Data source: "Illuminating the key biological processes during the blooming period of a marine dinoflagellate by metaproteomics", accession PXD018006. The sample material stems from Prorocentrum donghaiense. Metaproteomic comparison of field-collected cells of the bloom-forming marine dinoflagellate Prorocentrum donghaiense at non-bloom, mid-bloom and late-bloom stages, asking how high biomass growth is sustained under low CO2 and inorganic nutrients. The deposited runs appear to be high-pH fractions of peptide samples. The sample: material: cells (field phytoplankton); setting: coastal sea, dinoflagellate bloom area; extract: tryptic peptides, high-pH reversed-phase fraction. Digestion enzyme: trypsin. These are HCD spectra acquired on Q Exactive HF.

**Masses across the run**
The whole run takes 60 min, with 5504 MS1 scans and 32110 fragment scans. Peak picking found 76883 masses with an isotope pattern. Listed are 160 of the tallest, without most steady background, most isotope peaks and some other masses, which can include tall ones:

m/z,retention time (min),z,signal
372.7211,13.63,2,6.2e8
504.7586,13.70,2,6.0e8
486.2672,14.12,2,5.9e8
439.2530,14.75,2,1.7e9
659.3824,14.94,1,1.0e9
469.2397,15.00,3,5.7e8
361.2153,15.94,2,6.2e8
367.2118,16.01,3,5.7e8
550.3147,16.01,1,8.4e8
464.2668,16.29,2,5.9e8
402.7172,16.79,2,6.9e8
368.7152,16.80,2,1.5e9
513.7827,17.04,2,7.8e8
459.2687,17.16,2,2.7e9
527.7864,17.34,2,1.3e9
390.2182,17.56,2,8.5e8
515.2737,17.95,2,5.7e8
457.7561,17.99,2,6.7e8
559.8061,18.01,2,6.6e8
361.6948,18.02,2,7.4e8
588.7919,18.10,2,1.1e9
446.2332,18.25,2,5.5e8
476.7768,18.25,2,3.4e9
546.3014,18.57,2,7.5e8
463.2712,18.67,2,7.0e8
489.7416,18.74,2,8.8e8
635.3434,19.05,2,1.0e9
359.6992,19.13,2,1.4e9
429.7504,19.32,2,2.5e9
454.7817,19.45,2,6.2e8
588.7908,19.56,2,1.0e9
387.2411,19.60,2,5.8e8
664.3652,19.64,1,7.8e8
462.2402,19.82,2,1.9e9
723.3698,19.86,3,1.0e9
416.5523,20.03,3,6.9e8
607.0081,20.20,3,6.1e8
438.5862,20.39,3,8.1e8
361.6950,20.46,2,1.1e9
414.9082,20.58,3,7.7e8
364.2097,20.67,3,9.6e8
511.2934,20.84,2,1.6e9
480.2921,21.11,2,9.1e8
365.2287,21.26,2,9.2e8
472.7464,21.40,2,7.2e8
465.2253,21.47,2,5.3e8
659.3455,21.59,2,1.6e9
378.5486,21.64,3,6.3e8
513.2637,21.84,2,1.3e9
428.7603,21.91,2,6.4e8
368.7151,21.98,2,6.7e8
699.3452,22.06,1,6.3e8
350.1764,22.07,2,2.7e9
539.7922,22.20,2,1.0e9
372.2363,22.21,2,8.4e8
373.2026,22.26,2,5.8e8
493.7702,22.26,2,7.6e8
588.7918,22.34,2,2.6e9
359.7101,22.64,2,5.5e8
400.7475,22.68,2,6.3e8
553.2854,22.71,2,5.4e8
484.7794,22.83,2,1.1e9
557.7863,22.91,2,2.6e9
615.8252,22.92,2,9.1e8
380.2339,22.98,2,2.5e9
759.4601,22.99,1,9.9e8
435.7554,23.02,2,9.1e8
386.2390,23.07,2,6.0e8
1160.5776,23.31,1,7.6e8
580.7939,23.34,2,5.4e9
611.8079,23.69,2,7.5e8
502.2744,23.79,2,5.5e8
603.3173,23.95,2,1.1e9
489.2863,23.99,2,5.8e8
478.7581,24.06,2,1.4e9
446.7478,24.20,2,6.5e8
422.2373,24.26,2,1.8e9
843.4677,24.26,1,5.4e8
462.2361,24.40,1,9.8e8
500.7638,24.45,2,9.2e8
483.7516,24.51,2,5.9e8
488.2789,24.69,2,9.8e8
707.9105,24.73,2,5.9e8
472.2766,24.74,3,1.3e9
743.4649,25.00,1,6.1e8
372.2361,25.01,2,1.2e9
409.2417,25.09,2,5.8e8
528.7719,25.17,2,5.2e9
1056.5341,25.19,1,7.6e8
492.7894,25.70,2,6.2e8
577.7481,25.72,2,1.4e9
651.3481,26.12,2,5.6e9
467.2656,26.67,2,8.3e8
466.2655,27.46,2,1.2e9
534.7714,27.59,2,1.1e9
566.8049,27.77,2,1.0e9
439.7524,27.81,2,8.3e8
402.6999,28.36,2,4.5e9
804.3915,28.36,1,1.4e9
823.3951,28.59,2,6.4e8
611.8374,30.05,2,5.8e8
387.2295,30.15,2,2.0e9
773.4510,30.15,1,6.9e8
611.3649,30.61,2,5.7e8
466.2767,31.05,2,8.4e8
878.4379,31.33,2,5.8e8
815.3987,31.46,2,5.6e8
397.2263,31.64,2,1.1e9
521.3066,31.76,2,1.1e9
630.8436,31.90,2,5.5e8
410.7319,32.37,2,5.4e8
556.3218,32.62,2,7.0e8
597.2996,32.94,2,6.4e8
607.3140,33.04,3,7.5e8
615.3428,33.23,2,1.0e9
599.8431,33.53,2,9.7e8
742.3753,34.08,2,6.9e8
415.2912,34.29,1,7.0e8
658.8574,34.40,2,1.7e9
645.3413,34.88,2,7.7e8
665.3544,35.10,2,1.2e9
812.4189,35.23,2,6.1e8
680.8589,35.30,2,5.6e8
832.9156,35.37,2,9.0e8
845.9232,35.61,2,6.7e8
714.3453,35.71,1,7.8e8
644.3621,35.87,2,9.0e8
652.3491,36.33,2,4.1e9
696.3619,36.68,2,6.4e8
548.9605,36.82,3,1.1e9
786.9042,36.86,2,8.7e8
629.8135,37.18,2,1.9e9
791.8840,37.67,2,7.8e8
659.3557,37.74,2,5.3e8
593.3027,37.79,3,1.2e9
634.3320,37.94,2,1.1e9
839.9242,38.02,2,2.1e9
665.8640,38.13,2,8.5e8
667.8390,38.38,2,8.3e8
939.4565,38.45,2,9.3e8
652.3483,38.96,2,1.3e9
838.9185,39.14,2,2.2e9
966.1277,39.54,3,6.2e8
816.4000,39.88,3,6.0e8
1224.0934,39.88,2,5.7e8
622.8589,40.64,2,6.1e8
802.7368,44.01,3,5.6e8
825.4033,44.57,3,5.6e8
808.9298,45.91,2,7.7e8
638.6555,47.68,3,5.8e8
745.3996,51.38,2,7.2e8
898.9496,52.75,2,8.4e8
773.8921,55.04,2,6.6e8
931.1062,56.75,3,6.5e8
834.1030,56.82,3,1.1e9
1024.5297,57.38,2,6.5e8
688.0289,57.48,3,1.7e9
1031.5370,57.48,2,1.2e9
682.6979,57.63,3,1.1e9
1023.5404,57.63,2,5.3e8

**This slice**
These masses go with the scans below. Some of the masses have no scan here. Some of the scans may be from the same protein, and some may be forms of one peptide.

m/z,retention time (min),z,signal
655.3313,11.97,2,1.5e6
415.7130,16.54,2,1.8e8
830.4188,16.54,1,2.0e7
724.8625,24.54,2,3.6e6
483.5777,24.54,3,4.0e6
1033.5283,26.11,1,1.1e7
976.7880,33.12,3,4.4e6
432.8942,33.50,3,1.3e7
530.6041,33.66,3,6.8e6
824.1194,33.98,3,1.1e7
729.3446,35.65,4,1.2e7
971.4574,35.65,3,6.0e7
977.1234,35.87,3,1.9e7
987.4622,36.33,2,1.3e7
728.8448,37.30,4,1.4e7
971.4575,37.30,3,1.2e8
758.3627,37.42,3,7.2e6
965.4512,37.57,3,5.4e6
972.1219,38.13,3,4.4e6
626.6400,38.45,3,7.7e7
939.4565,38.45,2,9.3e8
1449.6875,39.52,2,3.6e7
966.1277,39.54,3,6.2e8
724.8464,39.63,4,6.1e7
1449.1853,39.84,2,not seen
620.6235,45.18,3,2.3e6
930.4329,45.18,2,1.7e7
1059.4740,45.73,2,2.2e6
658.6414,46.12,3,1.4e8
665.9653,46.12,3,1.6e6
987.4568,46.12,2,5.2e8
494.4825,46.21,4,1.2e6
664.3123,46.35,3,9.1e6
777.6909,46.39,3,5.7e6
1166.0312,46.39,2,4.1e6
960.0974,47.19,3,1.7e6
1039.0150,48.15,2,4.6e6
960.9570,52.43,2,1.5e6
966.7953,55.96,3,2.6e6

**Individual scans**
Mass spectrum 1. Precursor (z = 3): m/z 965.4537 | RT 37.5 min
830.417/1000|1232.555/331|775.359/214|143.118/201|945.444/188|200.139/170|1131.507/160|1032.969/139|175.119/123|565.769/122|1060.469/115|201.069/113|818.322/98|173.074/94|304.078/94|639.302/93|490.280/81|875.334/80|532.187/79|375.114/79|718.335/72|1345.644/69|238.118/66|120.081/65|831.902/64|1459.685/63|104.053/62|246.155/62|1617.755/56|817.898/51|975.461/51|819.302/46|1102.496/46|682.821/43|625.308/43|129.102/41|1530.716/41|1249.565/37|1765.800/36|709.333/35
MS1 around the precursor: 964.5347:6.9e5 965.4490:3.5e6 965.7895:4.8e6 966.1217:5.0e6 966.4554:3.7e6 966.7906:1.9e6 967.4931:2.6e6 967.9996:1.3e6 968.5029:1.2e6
Proposed sequence: MAMT[Dehydrated]ETGQGKLFSANITADDPNEMIAR, 35% or MAMTET[Dehydrated]GQGKLFSANITADDPNEMIAR, 35% or MAMTE[Dehydrated]TGQGKLFSANITADDPNEMIAR, 10%
The site of the modification is ambiguous.
Protein: a variant or close relative of ribulose-bisphosphate carboxylase (rbcL, U3NHZ5, Prorocentrum donghaiense)
Marked peaks, assuming the first: M immonium 104.053, F immonium 120.081, y1 175.119, y2 246.155, y4 490.280, b11 2+ 565.769, b12 2+ 639.302, b13 2+ 682.821, b14-H2O 2+ 709.333, b14 2+ 718.335, b15 2+ 775.359, y7 830.417, b16 2+ 831.902, y8 945.444, b19 2+ 975.461, b20 2+ 1032.969, y9 1060.469, y10 1131.507, y11 1232.555, y12 1345.644, y13 1459.685, y14 1530.716, y15 1617.755

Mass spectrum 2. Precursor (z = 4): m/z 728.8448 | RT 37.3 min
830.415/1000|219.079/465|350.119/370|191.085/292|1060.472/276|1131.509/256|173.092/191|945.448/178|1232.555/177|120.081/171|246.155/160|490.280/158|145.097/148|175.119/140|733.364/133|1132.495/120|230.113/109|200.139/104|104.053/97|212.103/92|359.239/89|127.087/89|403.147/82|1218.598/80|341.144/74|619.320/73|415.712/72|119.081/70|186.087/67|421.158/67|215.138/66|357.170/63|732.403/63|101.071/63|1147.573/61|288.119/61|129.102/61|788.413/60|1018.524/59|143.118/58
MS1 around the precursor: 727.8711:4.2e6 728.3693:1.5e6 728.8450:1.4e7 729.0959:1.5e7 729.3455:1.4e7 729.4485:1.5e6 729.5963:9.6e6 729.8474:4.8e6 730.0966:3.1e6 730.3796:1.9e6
Proposed sequence: MAMTETGQGKLFSANITADDPNEMIAR, 90%
Protein: a variant or close relative of ribulose-bisphosphate carboxylase (rbcL, U3NHZ5, Prorocentrum donghaiense)
Marked peaks: Q immonium 101.071, M immonium 104.053, F immonium 120.081, TA-CO internal 145.097, TA internal 173.092, y1 175.119, GQ internal 186.087, PN internal 212.103, IT internal 215.138, y2 246.155, ETG internal 288.119, PNE internal 341.144, y3 359.239, TADD internal 403.147, y7 2+ 415.712, y4 490.280, y5 619.320, y6 733.364, y7 830.415, y8 945.448, y9 1060.472, y10 1131.509, y11 1232.555

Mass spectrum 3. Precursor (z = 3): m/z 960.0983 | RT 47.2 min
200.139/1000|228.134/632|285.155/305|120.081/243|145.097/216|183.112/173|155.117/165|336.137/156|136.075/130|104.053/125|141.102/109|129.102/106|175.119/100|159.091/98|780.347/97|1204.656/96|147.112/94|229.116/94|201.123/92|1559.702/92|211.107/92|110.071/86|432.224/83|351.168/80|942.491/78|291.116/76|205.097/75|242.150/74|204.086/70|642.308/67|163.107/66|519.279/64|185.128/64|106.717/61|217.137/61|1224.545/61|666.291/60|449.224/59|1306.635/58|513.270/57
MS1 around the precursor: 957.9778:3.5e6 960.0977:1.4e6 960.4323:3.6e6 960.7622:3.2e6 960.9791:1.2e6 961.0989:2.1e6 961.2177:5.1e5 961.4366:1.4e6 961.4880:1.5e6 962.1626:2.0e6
Proposed sequence: NIGFMLQDDVADGPYYRQEWEGM[Oxidation]K, 90%
Protein: ribulose-bisphosphate carboxylase (rbcL, U3NHZ5, Prorocentrum donghaiense)
Marked peaks: M immonium 104.053, F immonium 120.081, y1-H2O 129.102, Y immonium 136.075, y1 147.112, W immonium 159.091, a2 200.139, GF internal 205.097, b2-NH3 211.107, b2 228.134, LQ internal 242.150, b3 285.155, GFM internal 336.137, y3 351.168, b4 432.224, IGFM internal 449.224, y5 666.291, y12 2+ 780.347, y9-H2O 1224.545, y12 1559.702

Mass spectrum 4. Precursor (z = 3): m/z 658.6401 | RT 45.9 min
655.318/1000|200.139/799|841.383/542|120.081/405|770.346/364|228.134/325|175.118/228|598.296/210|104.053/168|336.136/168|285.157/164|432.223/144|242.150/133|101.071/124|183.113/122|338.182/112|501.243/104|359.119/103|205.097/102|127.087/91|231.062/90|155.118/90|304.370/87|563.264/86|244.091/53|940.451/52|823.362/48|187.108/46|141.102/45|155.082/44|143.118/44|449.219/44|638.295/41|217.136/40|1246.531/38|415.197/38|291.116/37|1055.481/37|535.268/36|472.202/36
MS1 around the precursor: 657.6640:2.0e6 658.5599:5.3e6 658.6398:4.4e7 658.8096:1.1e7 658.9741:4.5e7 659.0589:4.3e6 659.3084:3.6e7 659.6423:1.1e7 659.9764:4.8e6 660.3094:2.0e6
Compared with scan 3, the neutral mass is about 904.37 Da lighter. Recurring here: that scan's b2, b3 and b4. Moved by the same mass: that scan's y12 to 655.318 (y5 here).
Proposed sequence: NIGFMLQDDVADGPYYR, 99%
Protein: ribulose-bisphosphate carboxylase (rbcL, U3NHZ5, Prorocentrum donghaiense)
Marked peaks: Q immonium 101.071, M immonium 104.053, F immonium 120.081, GP-CO internal 127.087, GP internal 155.082, y1 175.118, a2 200.139, GF internal 205.097, b2 228.134, DD internal 231.062, LQ internal 242.150, QD internal 244.091, b3 285.157, GFM internal 336.136, y2 338.182, QDD internal 359.119, b4-NH3 415.197, b4 432.223, IGFM internal 449.219, LQDD internal 472.202, y3 501.243, a5 535.268, b5 563.264, y4 598.296, y5-NH3 638.295, y5 655.318, y6 770.346, y7 841.383, y8 940.451, y9 1055.481

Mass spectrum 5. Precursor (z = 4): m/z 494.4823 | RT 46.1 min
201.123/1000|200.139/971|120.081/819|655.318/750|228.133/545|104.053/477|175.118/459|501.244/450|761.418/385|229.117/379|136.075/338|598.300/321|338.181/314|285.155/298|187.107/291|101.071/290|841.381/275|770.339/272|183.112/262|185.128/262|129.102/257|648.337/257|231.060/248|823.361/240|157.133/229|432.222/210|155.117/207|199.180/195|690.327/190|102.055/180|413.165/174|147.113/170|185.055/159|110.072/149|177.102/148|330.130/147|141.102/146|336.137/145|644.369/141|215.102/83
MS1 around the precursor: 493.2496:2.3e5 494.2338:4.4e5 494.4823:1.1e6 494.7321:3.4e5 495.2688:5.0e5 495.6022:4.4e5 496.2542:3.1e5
Proposed sequence: NIGFMLQDDVADGPYYR selected as M+1, 99%
Protein: ribulose-bisphosphate carboxylase (rbcL, U3NHZ5, Prorocentrum donghaiense)
Marked peaks: Q immonium 101.071, M immonium 104.053, F immonium 120.081, Y immonium 136.075, y1 175.118, DV-CO internal 187.107, a2 200.139, DV internal 215.102, b2 228.133, DD internal 231.060, b3 285.155, DDV internal 330.130, GFM internal 336.137, y2 338.181, b4 432.222, y3 501.244, y4 598.300, y5 655.318, y6 770.339, y7 841.381

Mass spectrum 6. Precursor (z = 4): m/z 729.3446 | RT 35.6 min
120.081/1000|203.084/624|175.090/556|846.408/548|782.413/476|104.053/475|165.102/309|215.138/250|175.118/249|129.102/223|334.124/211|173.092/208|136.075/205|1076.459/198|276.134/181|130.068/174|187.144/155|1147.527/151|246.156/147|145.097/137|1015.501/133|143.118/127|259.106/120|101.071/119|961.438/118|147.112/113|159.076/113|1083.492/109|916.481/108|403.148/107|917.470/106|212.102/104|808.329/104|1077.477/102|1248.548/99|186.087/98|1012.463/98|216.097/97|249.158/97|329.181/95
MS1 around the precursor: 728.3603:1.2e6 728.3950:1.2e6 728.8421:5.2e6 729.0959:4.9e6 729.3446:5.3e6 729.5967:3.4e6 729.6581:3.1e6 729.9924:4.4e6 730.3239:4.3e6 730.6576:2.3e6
Proposed sequence: MAM[Oxidation]AETGQGKLFSANITADDPNEM[Oxidation]IAR, 85%
Protein: ribulose-bisphosphate carboxylase (rbcL, U3NHZ5, Prorocentrum donghaiense)
Marked peaks: Q immonium 101.071, M immonium 104.053, F immonium 120.081, TA-CO internal 145.097, TG internal 159.076, TA internal 173.092, a2 175.090, y1 175.118, GQ internal 186.087, IT-CO internal 187.144, b2 203.084, PN internal 212.102, IT internal 215.138, y2 246.156, NIT internal 329.181, b4-H2O 403.148, y7-CH4SO 782.413, y7 846.408, y8 961.438, y9-CH4SO 1012.463, y9 1076.459, b21 2+ 1083.492, y11 1248.548

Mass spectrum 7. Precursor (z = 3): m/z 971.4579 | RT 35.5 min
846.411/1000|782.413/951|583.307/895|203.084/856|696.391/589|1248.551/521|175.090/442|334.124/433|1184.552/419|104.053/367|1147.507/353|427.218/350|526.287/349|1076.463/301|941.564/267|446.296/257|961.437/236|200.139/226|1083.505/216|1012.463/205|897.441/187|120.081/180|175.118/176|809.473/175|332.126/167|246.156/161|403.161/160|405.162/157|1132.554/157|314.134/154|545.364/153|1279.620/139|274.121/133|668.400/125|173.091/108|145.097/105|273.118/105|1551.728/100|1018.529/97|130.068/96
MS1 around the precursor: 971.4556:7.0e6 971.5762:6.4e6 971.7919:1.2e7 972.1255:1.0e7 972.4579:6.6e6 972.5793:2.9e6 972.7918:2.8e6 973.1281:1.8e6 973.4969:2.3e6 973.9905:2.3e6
Proposed sequence: MAMAE[Methyl]TGQGKLFSANITADDPNEM[Oxidation]IAR, 45% or MAMAETGQGK[Methyl]LFSANITADDPNEM[Oxidation]IAR, 35%
The site of the modification is ambiguous.
Protein: ribulose-bisphosphate carboxylase (rbcL, U3NHZ5, Prorocentrum donghaiense), if the peptide is right
Marked peaks, assuming the first: M immonium 104.053, F immonium 120.081, TA-CO internal 145.097, TA internal 173.091, a2 175.090, y1 175.118, b2 203.084, y2 246.156, SAN internal 273.118, AMA internal 274.121, b3 334.124, b4 405.162, y7-CH4SO 782.413, y7 846.411, y8-CH4SO 897.441, y8 961.437, y9-CH4SO 1012.463, y9 1076.463, y10-CH4SO 1083.505, b11 1132.554, y10 1147.507, y11-CH4SO 1184.552, y11 1248.551, b12 1279.620, b15 1551.728

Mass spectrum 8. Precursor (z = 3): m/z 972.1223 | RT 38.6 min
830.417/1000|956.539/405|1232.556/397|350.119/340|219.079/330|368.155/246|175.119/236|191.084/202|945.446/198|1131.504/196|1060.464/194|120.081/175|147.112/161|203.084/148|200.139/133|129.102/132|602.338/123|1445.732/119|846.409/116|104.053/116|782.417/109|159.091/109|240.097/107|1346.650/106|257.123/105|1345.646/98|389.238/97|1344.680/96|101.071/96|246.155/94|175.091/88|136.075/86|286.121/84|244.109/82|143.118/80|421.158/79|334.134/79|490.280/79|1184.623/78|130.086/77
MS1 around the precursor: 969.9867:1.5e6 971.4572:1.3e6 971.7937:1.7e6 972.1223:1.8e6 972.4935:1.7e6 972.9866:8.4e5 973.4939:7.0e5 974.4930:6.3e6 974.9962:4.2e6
Proposed sequence: M[Oxidation]AM[Oxidation]AETGQGKLFSANITADDPNEMIAR, 90%
Protein: ribulose-bisphosphate carboxylase (rbcL, U3NHZ5, Prorocentrum donghaiense)
Marked peaks: Q immonium 101.071, M immonium 104.053, F immonium 120.081, y1 175.119, a2 191.084, b2 219.079, y2 246.155, y4 490.280, y7 830.417, y8 945.446, y9 1060.464, y10 1131.504, y11 1232.556, y12 1345.646, y12 isotope 1346.650

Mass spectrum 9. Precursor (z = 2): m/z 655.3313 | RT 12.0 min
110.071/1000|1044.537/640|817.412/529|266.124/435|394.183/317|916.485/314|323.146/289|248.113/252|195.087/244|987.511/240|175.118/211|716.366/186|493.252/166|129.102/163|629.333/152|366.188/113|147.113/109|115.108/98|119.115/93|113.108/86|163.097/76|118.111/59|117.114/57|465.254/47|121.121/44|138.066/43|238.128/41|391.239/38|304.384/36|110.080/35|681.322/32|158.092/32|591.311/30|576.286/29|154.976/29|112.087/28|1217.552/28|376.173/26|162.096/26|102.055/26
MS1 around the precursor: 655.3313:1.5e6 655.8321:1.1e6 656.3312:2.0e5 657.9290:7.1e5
Proposed sequence: AGHGAVTSPQTQR, 99%
Protein: ribulose-bisphosphate carboxylase (rbcL, U3NHZ5, Prorocentrum donghaiense)
Marked peaks: H immonium 110.071, R-NH3 immonium 112.087, y1-NH3 158.092, y1 175.118, GH internal 195.087, a3 238.128, b3-H2O 248.113, b3 266.124, b4 323.146, a5 366.188, b5-H2O 376.173, b5 394.183, a6 465.254, b6 493.252, b7-H2O 576.286, y11 2+ 591.311, y5 629.333, b8 681.322, y6 716.366, y7 817.412, y8 916.485, y9 987.511, y10 1044.537

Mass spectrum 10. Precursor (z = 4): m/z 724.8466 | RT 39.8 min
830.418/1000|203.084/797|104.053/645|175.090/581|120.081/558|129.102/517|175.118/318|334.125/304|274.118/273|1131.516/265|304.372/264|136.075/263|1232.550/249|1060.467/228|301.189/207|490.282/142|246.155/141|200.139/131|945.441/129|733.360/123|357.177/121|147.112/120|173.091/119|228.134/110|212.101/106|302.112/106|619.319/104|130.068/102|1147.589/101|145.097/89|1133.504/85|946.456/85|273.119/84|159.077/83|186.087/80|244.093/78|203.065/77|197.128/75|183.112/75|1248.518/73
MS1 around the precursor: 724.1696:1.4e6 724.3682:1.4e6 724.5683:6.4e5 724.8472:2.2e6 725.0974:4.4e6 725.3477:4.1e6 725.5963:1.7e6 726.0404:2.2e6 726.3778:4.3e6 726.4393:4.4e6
Proposed sequence: MAMAE[Methyl]TGQGK[Methyl]LFSANVTADDPNEMIAR, 30%
Protein: a variant or close relative of ribulose-bisphosphate carboxylase (rbcL, U3NHZ5, Prorocentrum donghaiense), if the peptide is right
Marked peaks: M immonium 104.053, F immonium 120.081, TA-CO internal 145.097, TG internal 159.077, TA internal 173.091, a2 175.090, y1 175.118, GQ internal 186.087, GK[Methyl] internal 200.139, b2 203.084, PN internal 212.101, NE internal 244.093, y2 246.155, SAN internal 273.119, AMA internal 274.118, b3 334.125, y4 490.282, y5 619.319, y6 733.360, y7 830.418, y8 945.441, y9 1060.467, y10 1131.516, y11 1232.550

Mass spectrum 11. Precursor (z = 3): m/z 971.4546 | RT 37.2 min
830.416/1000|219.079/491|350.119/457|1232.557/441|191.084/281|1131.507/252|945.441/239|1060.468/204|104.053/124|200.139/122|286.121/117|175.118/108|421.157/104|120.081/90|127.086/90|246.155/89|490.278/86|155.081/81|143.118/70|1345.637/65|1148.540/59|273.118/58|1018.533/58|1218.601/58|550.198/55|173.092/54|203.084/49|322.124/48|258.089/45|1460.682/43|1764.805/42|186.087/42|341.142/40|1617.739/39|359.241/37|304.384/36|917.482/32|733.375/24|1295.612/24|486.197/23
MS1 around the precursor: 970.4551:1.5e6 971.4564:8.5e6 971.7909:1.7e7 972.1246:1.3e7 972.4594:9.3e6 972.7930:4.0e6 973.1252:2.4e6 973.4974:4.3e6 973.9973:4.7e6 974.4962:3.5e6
The same neutral mass as scan 2, in a different charge state and at about the same time. Shared peaks include that scan's y2, y3, y4, y7, y8, y9, y10 and y11.
Proposed sequence: MAMTETGQGKLFSANITADDPNEMIAR, 98%
Protein: a variant or close relative of ribulose-bisphosphate carboxylase (rbcL, U3NHZ5, Prorocentrum donghaiense)
Marked peaks: M immonium 104.053, F immonium 120.081, TA-H2O internal 155.081, TA internal 173.092, y1 175.118, GQ internal 186.087, b2 203.084, y2 246.155, SAN internal 273.118, PNE internal 341.142, y3 359.241, y4 490.278, y7 830.416, y8 945.441, y9 1060.468, y10 1131.507, b11 1148.540, y11 1232.557, b12 1295.612, y12 1345.637, y15 1617.739, y16 1764.805

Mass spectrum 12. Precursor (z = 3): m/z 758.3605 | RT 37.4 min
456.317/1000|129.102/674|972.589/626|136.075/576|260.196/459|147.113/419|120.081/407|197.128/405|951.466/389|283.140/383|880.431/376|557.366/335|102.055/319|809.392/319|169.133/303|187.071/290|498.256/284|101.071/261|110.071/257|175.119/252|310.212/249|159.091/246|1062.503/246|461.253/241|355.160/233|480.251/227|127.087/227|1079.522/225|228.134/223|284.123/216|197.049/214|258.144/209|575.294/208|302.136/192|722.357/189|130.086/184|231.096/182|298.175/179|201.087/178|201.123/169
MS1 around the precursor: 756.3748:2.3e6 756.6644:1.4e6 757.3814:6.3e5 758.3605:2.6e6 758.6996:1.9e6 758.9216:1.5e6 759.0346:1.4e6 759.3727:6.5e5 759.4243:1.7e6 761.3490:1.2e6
Proposed sequence: [Carbamyl]-EKLGYTGESSVQAASFNWQK, 20% or EK[Carbamyl]LGYTGESSVQAASFNWQK, 20%
The site of the modification is ambiguous.
Protein: ribulose-bisphosphate carboxylase (rbcL, U3NHZ5, Prorocentrum donghaiense), if the peptide is right
Marked peaks, assuming the first: Q immonium 101.071, E immonium 102.055, F immonium 120.081, y1-H2O 129.102, y1-NH3 130.086, Y immonium 136.075, y1 147.113, W immonium 159.091, y2-NH3 258.144, b2-H2O 283.140, b2-NH3 284.123, y3 461.253, y4 575.294, y5 722.357, y6 809.392, y7 880.431, y8 951.466, y9-NH3 1062.503, y9 1079.522

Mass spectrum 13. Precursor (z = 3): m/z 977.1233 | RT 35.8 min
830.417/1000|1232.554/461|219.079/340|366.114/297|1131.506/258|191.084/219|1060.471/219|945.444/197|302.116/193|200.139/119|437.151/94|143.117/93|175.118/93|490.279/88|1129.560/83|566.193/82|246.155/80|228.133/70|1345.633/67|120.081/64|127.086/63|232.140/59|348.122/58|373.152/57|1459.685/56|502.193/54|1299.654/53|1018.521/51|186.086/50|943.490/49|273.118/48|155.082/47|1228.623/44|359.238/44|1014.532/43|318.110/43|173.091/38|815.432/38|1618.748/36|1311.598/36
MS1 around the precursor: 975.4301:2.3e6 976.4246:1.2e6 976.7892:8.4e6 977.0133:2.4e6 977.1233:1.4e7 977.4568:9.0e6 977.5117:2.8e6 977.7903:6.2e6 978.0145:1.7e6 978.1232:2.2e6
Proposed sequence: M[Oxidation]AMTETGQGKLFSANITADDPNEMIAR selected as M+1, 95%
Protein: a variant or close relative of ribulose-bisphosphate carboxylase (rbcL, U3NHZ5, Prorocentrum donghaiense)
Marked peaks: F immonium 120.081, b2-CH4SO 155.082, TA internal 173.091, y1 175.118, GQ internal 186.086, a2 191.084, NI-CO internal 200.139, b2 219.079, NI internal 228.133, y2 246.155, SAN internal 273.118, y3 359.238, y4 490.279, y7 830.417, y8 945.444, y9 1060.471, y10 1131.506, y11 1232.554, b12 1311.598, y12 1345.633, y13 1459.685

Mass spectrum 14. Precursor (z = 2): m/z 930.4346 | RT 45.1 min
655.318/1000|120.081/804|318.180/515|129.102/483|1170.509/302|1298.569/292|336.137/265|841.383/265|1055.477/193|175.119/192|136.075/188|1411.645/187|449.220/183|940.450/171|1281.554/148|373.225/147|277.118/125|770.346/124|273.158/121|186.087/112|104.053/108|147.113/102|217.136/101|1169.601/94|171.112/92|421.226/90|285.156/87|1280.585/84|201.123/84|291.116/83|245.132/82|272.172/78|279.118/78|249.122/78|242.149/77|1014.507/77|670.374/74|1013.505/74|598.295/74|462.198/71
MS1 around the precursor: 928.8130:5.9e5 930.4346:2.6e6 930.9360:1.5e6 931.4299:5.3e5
Compared with scan 4, this peptide measures about 114.04 Da lighter. Recurring here: that scan's y1, y4, y5, y6, y7, y8 and y9. Shifted by that mass: that scan's b3 to 171.112 (b2 here), b4 to 318.180 (b3 here), b5 to 449.220 (b4 here).
Proposed sequence: IGFMLQDDVADGPYYR, 99%
Protein: ribulose-bisphosphate carboxylase (rbcL, U3NHZ5, Prorocentrum donghaiense)
Marked peaks: M immonium 104.053, F immonium 120.081, Y immonium 136.075, b2 171.112, y1 175.119, ML-CO internal 217.136, LQ internal 242.149, ML internal 245.132, FM internal 279.118, b3 318.180, GFM internal 336.137, a4 421.226, b4 449.220, y4 598.295, y5 655.318, y6 770.346, y7 841.383, y8 940.450, y9 1055.477, y10 1170.509, y11 1298.569, y12 1411.645

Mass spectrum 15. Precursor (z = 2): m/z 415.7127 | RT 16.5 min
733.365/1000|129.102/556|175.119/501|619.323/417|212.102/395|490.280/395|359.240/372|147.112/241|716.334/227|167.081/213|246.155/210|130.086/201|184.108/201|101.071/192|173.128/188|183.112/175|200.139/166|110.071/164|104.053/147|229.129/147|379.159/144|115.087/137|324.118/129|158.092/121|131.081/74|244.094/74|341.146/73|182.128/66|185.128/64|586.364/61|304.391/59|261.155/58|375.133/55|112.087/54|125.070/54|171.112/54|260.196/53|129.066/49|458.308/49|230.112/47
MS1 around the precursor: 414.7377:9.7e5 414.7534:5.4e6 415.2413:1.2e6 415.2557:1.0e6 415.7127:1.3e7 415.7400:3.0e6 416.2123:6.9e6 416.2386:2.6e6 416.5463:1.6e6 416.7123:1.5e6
Compared with scan 11, the neutral mass is about 2081.93 Da lighter. The peaks in common include that scan's y1, y2, y3 and y4.
Proposed sequence: PNEMIAR, 99%
Protein: ribulose-bisphosphate carboxylase (rbcL, U3NHZ5, Prorocentrum donghaiense)
Marked peaks: M immonium 104.053, R-NH3 immonium 112.087, y1-NH3 158.092, y1 175.119, a2 184.108, IA internal 185.128, b2 212.102, y2-NH3 229.129, NE internal 244.094, y2 246.155, b3-NH3 324.118, b3 341.146, y3 359.240, NEM internal 375.133, y4 490.280, y5 619.323, y6-NH3 716.334, y6 733.365

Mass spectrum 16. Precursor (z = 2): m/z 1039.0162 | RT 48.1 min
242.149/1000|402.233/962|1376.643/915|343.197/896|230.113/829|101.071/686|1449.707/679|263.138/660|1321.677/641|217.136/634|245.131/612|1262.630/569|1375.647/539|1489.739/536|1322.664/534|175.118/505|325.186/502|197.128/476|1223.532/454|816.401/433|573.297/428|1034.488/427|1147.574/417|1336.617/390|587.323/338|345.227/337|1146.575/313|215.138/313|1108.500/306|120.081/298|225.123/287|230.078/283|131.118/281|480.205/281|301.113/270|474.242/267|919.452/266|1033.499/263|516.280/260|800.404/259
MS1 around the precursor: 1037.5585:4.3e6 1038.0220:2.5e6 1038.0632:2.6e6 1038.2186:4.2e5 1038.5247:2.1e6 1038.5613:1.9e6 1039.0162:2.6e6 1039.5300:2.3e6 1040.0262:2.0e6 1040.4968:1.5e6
Proposed sequence: unknown

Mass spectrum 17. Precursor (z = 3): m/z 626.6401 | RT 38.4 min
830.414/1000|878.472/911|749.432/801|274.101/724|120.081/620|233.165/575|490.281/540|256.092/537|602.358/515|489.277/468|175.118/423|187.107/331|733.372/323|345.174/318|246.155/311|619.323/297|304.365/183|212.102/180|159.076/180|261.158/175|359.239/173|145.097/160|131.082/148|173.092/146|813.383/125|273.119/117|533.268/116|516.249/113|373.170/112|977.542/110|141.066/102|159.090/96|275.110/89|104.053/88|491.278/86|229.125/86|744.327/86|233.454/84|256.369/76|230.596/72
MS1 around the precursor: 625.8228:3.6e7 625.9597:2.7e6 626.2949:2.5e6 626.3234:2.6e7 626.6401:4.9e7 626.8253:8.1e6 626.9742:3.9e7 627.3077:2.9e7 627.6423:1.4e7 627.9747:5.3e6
Against scan 11, this peptide measures about 1034.44 Da lighter. The peaks in common include scan 11's y1, y2, y3, y4 and y7.
Proposed sequence: LFSANITADDPNEMIAR, 99%
Protein: ribulose-bisphosphate carboxylase (rbcL, U3NHZ5, Prorocentrum donghaiense)
Marked peaks: M immonium 104.053, F immonium 120.081, SA-CO internal 131.082, SA-H2O internal 141.066, TA-CO internal 145.097, SA internal 159.076, TA internal 173.092, y1 175.118, PN internal 212.102, y2-NH3 229.125, a2 233.165, y2 246.155, b2 261.158, SAN internal 273.119, y3 359.239, y4 490.281, b5-NH3 516.249, b5 533.268, y5 619.323, y6 733.372, y7-NH3 813.383, y7 830.414

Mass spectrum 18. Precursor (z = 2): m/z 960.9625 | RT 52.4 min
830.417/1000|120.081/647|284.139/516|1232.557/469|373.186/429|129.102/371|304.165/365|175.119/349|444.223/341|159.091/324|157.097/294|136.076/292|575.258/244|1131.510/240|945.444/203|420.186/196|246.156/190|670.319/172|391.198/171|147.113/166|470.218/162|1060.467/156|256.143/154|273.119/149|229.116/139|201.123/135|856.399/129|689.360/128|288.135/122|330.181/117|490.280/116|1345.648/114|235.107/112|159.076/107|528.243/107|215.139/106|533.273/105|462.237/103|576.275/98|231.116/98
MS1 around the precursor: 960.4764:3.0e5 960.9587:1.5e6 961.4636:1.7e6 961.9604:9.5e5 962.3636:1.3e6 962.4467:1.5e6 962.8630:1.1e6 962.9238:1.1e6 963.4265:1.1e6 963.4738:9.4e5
Against scan 17, this peptide measures about 43.01 Da heavier. Recurring here: scan 17's y1, y2, y4 and y7. Moved by the same mass: scan 17's b2 to 304.165, b5 to 576.275.
Proposed sequence: [Carbamyl]-LFSANITADDPNEMIAR, 90%
Protein: ribulose-bisphosphate carboxylase (rbcL, U3NHZ5, Prorocentrum donghaiense)
Marked peaks: F immonium 120.081, a1 129.102, b1 157.097, SA internal 159.076, y1 175.119, IT internal 215.139, FS internal 235.107, y2 246.156, SAN internal 273.119, b2 304.165, b3-H2O 373.186, b3 391.198, FSAN internal 420.186, b4-H2O 444.223, b4 462.237, y4 490.280, b5 576.275, b6 689.360, y7 830.417, y8 945.444, y9 1060.467, y10 1131.510, y11 1232.557, y12 1345.648

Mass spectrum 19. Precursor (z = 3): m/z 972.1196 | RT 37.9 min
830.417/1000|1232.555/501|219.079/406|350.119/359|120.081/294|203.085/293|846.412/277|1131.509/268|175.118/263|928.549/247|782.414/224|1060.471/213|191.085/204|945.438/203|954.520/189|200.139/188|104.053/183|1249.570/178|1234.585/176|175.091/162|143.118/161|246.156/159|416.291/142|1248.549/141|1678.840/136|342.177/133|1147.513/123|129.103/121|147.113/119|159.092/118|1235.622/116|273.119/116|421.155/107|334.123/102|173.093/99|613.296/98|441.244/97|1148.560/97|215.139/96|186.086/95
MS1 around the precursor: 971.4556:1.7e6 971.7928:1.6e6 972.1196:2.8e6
The same precursor as scan 8. Recurring here: that scan's b2, y1, y2, y7, y8, y9, y10 and y11.
Proposed sequence: M[Oxidation]AM[Oxidation]AETGQGKLFSANITADDPNEMIAR, 90%
Protein: ribulose-bisphosphate carboxylase (rbcL, U3NHZ5, Prorocentrum donghaiense)
Marked peaks: M immonium 104.053, F immonium 120.081, TA internal 173.093, y1 175.118, GQ internal 186.086, a2 191.085, IT internal 215.139, b2 219.079, y2 246.156, SAN internal 273.119, y7 830.417, y8 945.438, y9 1060.471, y10 1131.509, y11 1232.555

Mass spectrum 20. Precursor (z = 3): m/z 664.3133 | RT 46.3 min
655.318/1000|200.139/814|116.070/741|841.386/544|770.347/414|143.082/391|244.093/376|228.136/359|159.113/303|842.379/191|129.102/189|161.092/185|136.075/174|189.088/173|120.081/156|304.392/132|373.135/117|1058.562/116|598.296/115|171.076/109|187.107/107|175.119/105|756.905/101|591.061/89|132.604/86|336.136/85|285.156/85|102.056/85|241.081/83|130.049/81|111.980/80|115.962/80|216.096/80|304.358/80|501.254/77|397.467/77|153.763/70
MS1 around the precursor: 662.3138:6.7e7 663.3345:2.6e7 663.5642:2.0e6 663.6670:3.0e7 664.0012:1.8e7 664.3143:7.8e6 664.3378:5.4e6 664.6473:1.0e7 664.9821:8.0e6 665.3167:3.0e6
Proposed sequence: NIGFM[Oxidation]LQDDVADGPYYR selected as M+1, 90%
Protein: ribulose-bisphosphate carboxylase (rbcL, U3NHZ5, Prorocentrum donghaiense)
Marked peaks: F immonium 120.081, Y immonium 136.075, y1 175.119, a2 200.139, QD-CO internal 216.096, b2 228.136, QD internal 244.093, b3 285.156, y3 501.254, y4 598.296, y5 655.318, y6 770.347, y7 841.386

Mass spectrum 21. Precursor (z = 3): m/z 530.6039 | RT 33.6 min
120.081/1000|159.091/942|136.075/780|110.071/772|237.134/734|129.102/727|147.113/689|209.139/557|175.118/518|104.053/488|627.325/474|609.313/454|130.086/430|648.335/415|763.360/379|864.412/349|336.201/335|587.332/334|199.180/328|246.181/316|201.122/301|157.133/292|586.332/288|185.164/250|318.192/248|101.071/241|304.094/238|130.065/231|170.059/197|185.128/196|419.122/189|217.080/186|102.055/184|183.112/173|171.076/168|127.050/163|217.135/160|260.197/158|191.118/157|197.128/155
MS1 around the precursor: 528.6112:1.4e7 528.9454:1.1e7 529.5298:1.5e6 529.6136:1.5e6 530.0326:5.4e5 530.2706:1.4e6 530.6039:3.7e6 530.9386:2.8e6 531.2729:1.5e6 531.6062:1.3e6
Proposed sequence: HVVFGSVSEGMDVVK, 99%
Protein: Peptidyl-prolyl cis-trans isomerase (PCOR1329_LOCUS55133, A0ABN9V6G9, Prorocentrum cordatum)
Marked peaks: E immonium 102.055, M immonium 104.053, H immonium 110.071, F immonium 120.081, y1-H2O 129.102, y1-NH3 130.086, y1 147.113, a2 209.139, SE internal 217.080, b2 237.134, y2 246.181, GMD internal 304.094, b3-H2O 318.192, b3 336.201, b6-H2O 609.313, b6 627.325, y6 648.335, y8 864.412

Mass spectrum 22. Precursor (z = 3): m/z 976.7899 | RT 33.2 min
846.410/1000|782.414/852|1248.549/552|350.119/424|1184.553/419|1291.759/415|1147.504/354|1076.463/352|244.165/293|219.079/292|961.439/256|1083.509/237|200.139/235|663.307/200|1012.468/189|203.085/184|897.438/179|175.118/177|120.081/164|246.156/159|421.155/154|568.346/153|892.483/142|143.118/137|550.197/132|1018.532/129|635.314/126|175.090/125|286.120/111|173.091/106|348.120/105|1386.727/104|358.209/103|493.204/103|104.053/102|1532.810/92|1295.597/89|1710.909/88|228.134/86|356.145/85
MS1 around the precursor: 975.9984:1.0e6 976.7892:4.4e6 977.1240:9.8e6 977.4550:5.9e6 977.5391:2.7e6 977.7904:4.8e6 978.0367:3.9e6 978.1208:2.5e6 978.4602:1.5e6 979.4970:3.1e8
Compared with scan 2, the neutral mass is about 16.00 Da heavier. The peaks in common include scan 2's y1 and y2. Moved by the same mass: that scan's y5 to 635.314, y7 to 846.410, y8 to 961.439, y9 to 1076.463, y10 to 1147.504.
Proposed sequence: MAMTETGQGKLFSANITADDPNEM[Oxidation]IAR, 90%
Protein: a variant or close relative of ribulose-bisphosphate carboxylase (rbcL, U3NHZ5, Prorocentrum donghaiense)
Marked peaks: M immonium 104.053, F immonium 120.081, a2 175.090, y1 175.118, b2 203.085, y2 246.156, y5 635.314, y7-CH4SO 782.414, y7 846.410, y8-CH4SO 897.438, y8 961.439, y9-CH4SO 1012.468, y9 1076.463, y10-CH4SO 1083.509, y10 1147.504, y11-CH4SO 1184.553, y11 1248.549, b12 1295.597

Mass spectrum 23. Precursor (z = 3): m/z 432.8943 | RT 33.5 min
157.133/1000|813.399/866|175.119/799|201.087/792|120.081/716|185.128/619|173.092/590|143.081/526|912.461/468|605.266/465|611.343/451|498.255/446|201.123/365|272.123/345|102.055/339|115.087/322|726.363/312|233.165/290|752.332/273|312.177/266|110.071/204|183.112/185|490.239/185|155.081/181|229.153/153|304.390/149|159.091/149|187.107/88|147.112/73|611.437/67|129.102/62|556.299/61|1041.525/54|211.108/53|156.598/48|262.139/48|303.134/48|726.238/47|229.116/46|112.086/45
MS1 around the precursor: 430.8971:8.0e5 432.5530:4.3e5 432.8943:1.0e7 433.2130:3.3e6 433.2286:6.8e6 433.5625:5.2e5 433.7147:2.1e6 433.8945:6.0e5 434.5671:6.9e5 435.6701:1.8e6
Proposed sequence: LAAEVSDLWHR, 99%
Protein: VDE lipocalin domain-containing protein (PCOR1329_LOCUS48686, A0ABN9UI66, Prorocentrum cordatum)
Marked peaks: E immonium 102.055, H immonium 110.071, R-NH3 immonium 112.086, AA-CO internal 115.087, AA internal 143.081, a2 157.133, W immonium 159.091, AE-CO internal 173.092, y1 175.119, b2 185.128, VS internal 187.107, AE internal 201.087, EV-CO internal 201.123, EV-H2O internal 211.108, EV internal 229.116, AAE internal 272.123, y2 312.177, y3 498.255, y4 611.343, y5 726.363, y6 813.399, y7 912.461

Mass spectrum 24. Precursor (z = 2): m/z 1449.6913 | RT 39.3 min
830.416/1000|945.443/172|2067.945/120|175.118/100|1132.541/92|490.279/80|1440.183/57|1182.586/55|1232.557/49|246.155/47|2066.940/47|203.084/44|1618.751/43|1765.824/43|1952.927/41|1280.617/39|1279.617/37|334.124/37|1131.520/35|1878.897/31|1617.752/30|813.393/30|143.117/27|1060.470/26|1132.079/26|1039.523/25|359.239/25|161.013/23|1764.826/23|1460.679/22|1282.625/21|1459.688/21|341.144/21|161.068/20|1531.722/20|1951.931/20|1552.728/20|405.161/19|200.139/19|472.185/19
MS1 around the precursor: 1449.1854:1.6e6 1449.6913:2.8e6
Proposed sequence: MAM[Oxidation]AETGQGK[Methyl]LFSANVTADDPNEMIAR, 30% or M[Oxidation]AMAETGQGK[Methyl]LFSANVTADDPNEMIAR, 10%
The site of the modification is ambiguous.
Protein: a variant or close relative of ribulose-bisphosphate carboxylase (rbcL, U3NHZ5, Prorocentrum donghaiense), if the peptide is right
Marked peaks, assuming the first: y1 175.118, GK[Methyl] internal 200.139, b2 203.084, y2 246.155, PNE internal 341.144, y3 359.239, PNEM internal 472.185, y4 490.279, y7-NH3 813.393, y7 830.416, y8 945.443, y9 1060.470, y11 1232.557

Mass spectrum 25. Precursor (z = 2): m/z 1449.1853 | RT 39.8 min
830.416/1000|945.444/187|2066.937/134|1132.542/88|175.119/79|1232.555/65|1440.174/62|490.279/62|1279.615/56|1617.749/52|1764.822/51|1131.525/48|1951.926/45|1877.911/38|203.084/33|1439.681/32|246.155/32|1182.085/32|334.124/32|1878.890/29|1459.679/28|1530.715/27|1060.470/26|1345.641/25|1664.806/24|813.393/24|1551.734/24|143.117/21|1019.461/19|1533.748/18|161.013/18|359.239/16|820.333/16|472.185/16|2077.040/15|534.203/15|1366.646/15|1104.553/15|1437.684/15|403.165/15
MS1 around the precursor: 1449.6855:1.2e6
Relative to scan 17, this peptide measures about 1019.46 Da heavier. The peaks in common include that scan's y1, y2, y3, y4 and y7.
Proposed sequence: MAM[Oxidation]AETGLGK[Methyl]LFSANITADDPNEMIAR, 60% or M[Oxidation]AMAETGLGK[Methyl]LFSANITADDPNEMIAR, 15% or MAM[Oxidation]AE[Methyl]TGLGKLFSANITADDPNEMIAR, 10%
The site of the modification is ambiguous.
Protein: a variant or close relative of ribulose-bisphosphate carboxylase (rbcL, U3NHZ5, Prorocentrum donghaiense)
Marked peaks, assuming the first: y1 175.119, b2 203.084, y2 246.155, y3 359.239, PNEM internal 472.185, y4 490.279, y7-NH3 813.393, y7 830.416, y8 945.444, y9 1060.470, y11 1232.555, y12 1345.641, precursor-H2O 2+ 1440.174, y13 1459.679, y14 1530.715, y15 1617.749, y16 1764.822, y17 1877.911, y19 2077.040

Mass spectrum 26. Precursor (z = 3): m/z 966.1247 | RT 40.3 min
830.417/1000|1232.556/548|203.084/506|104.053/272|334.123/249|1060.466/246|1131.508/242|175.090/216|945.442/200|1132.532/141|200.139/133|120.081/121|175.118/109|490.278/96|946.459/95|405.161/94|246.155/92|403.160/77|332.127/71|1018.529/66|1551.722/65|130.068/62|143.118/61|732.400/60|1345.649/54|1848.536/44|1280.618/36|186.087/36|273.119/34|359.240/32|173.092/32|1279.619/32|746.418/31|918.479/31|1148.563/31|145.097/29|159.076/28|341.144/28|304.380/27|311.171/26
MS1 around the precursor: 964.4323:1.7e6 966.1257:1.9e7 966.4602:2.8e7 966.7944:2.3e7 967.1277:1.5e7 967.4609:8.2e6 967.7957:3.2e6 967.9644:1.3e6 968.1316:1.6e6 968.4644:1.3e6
Proposed sequence: MAMAE[Methyl]TGQGKLFSANITADDPNEMIAR, 50% or MAMAETGQGK[Methyl]LFSANITADDPNEMIAR, 35%
The site of the modification is ambiguous.
Protein: ribulose-bisphosphate carboxylase (rbcL, U3NHZ5, Prorocentrum donghaiense)
Marked peaks, assuming the first: M immonium 104.053, F immonium 120.081, TA-CO internal 145.097, TG internal 159.076, TA internal 173.092, a2 175.090, y1 175.118, GQ internal 186.087, b2 203.084, y2 246.155, SAN internal 273.119, b3 334.123, PNE internal 341.144, y3 359.240, b4 405.161, y4 490.278, y7 830.417, y8 945.442, y9 1060.466, y10 1131.508, b11 1132.532, y11 1232.556, b12 1279.619, b12 isotope 1280.618, y12 1345.649, b15 1551.722

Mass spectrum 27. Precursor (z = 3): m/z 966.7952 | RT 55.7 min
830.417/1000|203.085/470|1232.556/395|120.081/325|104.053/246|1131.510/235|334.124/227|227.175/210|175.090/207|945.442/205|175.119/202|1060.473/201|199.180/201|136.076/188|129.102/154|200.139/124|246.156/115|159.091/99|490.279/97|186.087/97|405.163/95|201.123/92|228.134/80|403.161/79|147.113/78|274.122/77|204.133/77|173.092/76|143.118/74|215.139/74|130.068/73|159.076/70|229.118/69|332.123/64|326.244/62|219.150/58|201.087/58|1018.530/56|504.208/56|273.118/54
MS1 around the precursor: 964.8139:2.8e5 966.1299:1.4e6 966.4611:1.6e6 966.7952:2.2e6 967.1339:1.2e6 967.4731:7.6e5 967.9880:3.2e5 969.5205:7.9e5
Proposed sequence: none found

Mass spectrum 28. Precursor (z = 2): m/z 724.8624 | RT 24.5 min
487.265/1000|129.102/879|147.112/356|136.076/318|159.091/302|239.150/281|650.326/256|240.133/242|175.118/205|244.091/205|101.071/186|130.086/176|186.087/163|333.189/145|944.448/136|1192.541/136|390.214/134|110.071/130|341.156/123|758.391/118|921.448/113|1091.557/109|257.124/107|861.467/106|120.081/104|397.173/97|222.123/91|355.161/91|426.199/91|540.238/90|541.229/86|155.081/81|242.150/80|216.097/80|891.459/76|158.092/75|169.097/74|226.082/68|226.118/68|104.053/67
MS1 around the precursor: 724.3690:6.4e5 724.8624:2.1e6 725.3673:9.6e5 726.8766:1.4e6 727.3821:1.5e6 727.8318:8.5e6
Proposed sequence: QKDADQIYPGWK, 99%
Protein: ribulose-bisphosphate carboxylase (rbcL, U3NHZ5, Prorocentrum donghaiense)
Marked peaks: a1 101.071, y1-H2O 129.102, y1-NH3 130.086, Y immonium 136.076, y1 147.112, PG internal 155.081, W immonium 159.091, DQ-CO internal 216.097, b2-H2O 239.150, b2-NH3 240.133, QI internal 242.150, DQ internal 244.091, y2 333.189, PGW internal 341.156, b3-NH3 355.161, y3 390.214, b4-NH3 426.199, y4 487.265, b5-H2O 540.238, b5-NH3 541.229, y5 650.326, y7 891.459, b8-H2O 944.448, y10 1192.541

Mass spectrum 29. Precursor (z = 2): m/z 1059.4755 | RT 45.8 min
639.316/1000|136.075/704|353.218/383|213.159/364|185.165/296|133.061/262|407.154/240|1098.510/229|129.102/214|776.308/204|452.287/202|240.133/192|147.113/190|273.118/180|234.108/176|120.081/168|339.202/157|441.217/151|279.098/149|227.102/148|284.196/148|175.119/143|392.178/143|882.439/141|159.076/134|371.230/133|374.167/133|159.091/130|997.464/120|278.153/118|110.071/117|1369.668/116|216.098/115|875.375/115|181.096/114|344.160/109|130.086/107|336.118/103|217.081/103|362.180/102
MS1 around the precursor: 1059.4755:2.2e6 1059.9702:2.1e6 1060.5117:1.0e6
Proposed sequence: AGYDYLATAAHFAAESSTGTN, 90%
Protein: ribulose-bisphosphate carboxylase (rbcL, U3NHZ5, Prorocentrum donghaiense)
Marked peaks: H immonium 110.071, F immonium 120.081, y1 133.061, Y immonium 136.075, y2-H2O 216.098, y2-NH3 217.081, y2 234.108, y3-H2O 273.118, GYD internal 336.118, y4-H2O 374.167, y4 392.178, b4 407.154, b10 997.464

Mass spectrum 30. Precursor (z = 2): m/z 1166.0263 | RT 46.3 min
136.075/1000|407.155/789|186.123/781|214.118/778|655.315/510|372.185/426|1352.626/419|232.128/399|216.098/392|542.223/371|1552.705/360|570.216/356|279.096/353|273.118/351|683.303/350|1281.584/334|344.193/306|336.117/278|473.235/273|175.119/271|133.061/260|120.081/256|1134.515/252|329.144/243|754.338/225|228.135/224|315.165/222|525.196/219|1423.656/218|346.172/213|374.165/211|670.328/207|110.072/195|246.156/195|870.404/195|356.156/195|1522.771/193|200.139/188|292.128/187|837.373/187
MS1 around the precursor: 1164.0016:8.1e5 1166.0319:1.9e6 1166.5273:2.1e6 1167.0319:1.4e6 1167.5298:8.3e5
Proposed sequence: AGYDYLATAAHFAAESSTGTNVN, 99%
Protein: ribulose-bisphosphate carboxylase (rbcL, U3NHZ5, Prorocentrum donghaiense)
Marked peaks: H immonium 110.072, F immonium 120.081, y1 133.061, Y immonium 136.075, y2-H2O 214.118, TN internal 216.098, y2 232.128, GTN internal 273.118, YD internal 279.096, b3 292.128, TNV internal 315.165, y3-NH3 329.144, GYD internal 336.117, y3 346.172, GTNV internal 372.185, TGTN internal 374.165, b4 407.155, a5 542.223, b5 570.216, b6 683.303, b7 754.338, b8-H2O 837.373, b11 1134.515, b12 1281.584, b13 1352.626, b14 1423.656, b15 1552.705

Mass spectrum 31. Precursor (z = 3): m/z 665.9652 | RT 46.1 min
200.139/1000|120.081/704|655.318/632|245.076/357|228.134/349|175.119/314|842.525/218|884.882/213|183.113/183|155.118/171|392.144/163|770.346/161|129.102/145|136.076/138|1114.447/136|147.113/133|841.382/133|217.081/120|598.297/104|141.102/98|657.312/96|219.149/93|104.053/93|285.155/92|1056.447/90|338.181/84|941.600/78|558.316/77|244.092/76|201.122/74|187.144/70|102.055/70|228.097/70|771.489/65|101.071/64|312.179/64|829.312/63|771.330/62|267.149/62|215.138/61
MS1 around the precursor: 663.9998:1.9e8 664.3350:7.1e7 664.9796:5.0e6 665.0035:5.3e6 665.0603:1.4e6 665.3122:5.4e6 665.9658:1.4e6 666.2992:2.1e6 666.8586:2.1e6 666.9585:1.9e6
Against scan 4, the neutral mass is about 21.98 Da heavier. The peaks in common include that scan's b2, b3, y1, y2, y4, y5, y6 and y7.
Proposed sequence: NIGFMLQDDVADGPYYR, carrying a sodium ion in place of a proton (+21.982 Da) at an undetermined site, 90%
Protein: ribulose-bisphosphate carboxylase (rbcL, U3NHZ5, Prorocentrum donghaiense)
Marked peaks: Q immonium 101.071, M immonium 104.053, F immonium 120.081, Y immonium 136.076, y1 175.119, a2 200.139, b2 228.134, ADG internal 244.092, b3 285.155, y2 338.181, y4 598.297, y5 655.318, y6 770.346, y7 841.382, y15 2+ 884.882, b9 1056.447

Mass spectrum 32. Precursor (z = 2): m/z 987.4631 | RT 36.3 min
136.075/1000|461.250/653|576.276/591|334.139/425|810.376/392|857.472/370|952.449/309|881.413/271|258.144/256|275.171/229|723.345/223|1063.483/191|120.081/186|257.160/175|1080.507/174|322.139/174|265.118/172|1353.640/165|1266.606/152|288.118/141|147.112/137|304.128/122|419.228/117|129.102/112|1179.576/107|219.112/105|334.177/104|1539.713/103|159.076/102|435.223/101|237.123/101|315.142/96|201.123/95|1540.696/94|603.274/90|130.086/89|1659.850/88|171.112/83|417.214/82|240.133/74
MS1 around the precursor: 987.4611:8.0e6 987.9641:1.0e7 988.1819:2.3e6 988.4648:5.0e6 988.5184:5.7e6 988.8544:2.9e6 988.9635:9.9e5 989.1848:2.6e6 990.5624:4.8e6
Proposed sequence: LGYTGESSVQAASFN[Deamidated]WQK, 99%
Protein: ribulose-bisphosphate carboxylase (rbcL, U3NHZ5, Prorocentrum donghaiense)
Marked peaks: F immonium 120.081, y1-H2O 129.102, y1-NH3 130.086, Y immonium 136.075, y1 147.112, TG internal 159.076, b2 171.112, YT-CO internal 237.123, y2-H2O 257.160, y2-NH3 258.144, YT internal 265.118, y2 275.171, TGE internal 288.118, GYT-H2O internal 304.128, WQ internal 315.142, GYT internal 322.139, b3 334.177, b4-H2O 417.214, b4 435.223, y3 461.250, y4 576.276, b6-H2O 603.274, y5 723.345, y6 810.376, y7 881.413, y8 952.449, y9-NH3 1063.483, y9 1080.507, y10 1179.576, y11 1266.606, y12 1353.640, y14 1539.713

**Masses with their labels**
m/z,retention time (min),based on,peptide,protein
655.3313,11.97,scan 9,AGHGAVTSPQTQR,rbcL
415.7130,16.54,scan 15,PNEMIAR,rbcL
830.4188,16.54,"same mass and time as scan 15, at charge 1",PNEMIAR,rbcL
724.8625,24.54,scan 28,QKDADQIYPGWK,rbcL
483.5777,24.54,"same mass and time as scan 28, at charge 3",QKDADQIYPGWK,rbcL
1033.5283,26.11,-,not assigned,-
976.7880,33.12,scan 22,MAMTETGQGKLFSANITADDPNEM[Oxidation]IAR,a variant or close relative of rbcL
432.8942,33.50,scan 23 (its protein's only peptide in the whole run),LAAEVSDLWHR,VDE lipocalin domain-containing protein (A0ABN9UI66) (rests on one peptide)
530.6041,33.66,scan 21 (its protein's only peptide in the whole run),HVVFGSVSEGMDVVK,Peptidyl-prolyl cis-trans isomerase (A0ABN9V6G9) (rests on one peptide)
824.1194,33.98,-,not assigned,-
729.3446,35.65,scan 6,MAM[Oxidation]AETGQGKLFSANITADDPNEM[Oxidation]IAR,rbcL
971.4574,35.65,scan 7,MAMAE[Methyl]TGQGKLFSANITADDPNEM[Oxidation]IAR (only a guess),"rbcL, if the peptide is right"
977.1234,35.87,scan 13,M[Oxidation]AMTETGQGKLFSANITADDPNEMIAR selected as M+1,a variant or close relative of rbcL
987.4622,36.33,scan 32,LGYTGESSVQAASFN[Deamidated]WQK,rbcL
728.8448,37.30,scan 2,MAMTETGQGKLFSANITADDPNEMIAR,a variant or close relative of rbcL
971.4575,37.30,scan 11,MAMTETGQGKLFSANITADDPNEMIAR,a variant or close relative of rbcL
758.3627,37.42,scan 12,[Carbamyl]-EKLGYTGESSVQAASFNWQK (only a guess),"rbcL, if the peptide is right"
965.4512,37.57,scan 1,MAMT[Dehydrated]ETGQGKLFSANITADDPNEMIAR (site uncertain),a variant or close relative of rbcL
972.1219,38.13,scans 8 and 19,M[Oxidation]AM[Oxidation]AETGQGKLFSANITADDPNEMIAR,rbcL
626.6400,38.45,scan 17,LFSANITADDPNEMIAR,rbcL
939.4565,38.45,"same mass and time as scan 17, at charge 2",LFSANITADDPNEMIAR,rbcL
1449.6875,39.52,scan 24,MAM[Oxidation]AETGQGK[Methyl]LFSANVTADDPNEMIAR (only a guess),"a variant or close relative of rbcL, if the peptide is right"
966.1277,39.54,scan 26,MAMAE[Methyl]TGQGKLFSANITADDPNEMIAR (site uncertain),rbcL
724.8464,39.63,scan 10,MAMAE[Methyl]TGQGK[Methyl]LFSANVTADDPNEMIAR (only a guess),"a variant or close relative of rbcL, if the peptide is right"
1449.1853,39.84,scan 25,MAM[Oxidation]AETGLGK[Methyl]LFSANITADDPNEMIAR (site uncertain),a variant or close relative of rbcL
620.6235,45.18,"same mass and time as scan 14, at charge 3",IGFMLQDDVADGPYYR,rbcL
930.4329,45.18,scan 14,IGFMLQDDVADGPYYR,rbcL
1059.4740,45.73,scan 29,AGYDYLATAAHFAAESSTGTN,rbcL
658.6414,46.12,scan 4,NIGFMLQDDVADGPYYR,rbcL
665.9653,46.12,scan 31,NIGFMLQDDVADGPYYR with a sodium ion in place of a proton (+21.982 Da) (unlocalised),rbcL
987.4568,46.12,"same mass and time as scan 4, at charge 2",NIGFMLQDDVADGPYYR,rbcL
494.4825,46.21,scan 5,NIGFMLQDDVADGPYYR selected as M+1,rbcL
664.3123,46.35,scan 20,NIGFM[Oxidation]LQDDVADGPYYR selected as M+1,rbcL
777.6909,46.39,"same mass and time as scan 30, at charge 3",AGYDYLATAAHFAAESSTGTNVN,rbcL
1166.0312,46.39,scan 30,AGYDYLATAAHFAAESSTGTNVN,rbcL
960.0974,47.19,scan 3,NIGFMLQDDVADGPYYRQEWEGM[Oxidation]K,rbcL
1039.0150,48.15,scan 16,not assigned,-
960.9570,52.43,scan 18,[Carbamyl]-LFSANITADDPNEMIAR,rbcL
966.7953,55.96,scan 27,not assigned,-

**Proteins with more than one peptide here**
- Scans 1, 2, 3, 4, 5, 6, 8, 9, 11, 13, 14, 15, 17, 18, 19, 20, 22, 25, 26, 28, 29, 30, 31 and 32: 13 peptides of ribulose-bisphosphate carboxylase (rbcL, U3NHZ5, Prorocentrum donghaiense) or of its close relatives. Scans 7, 10, 12 and 24 may belong here too.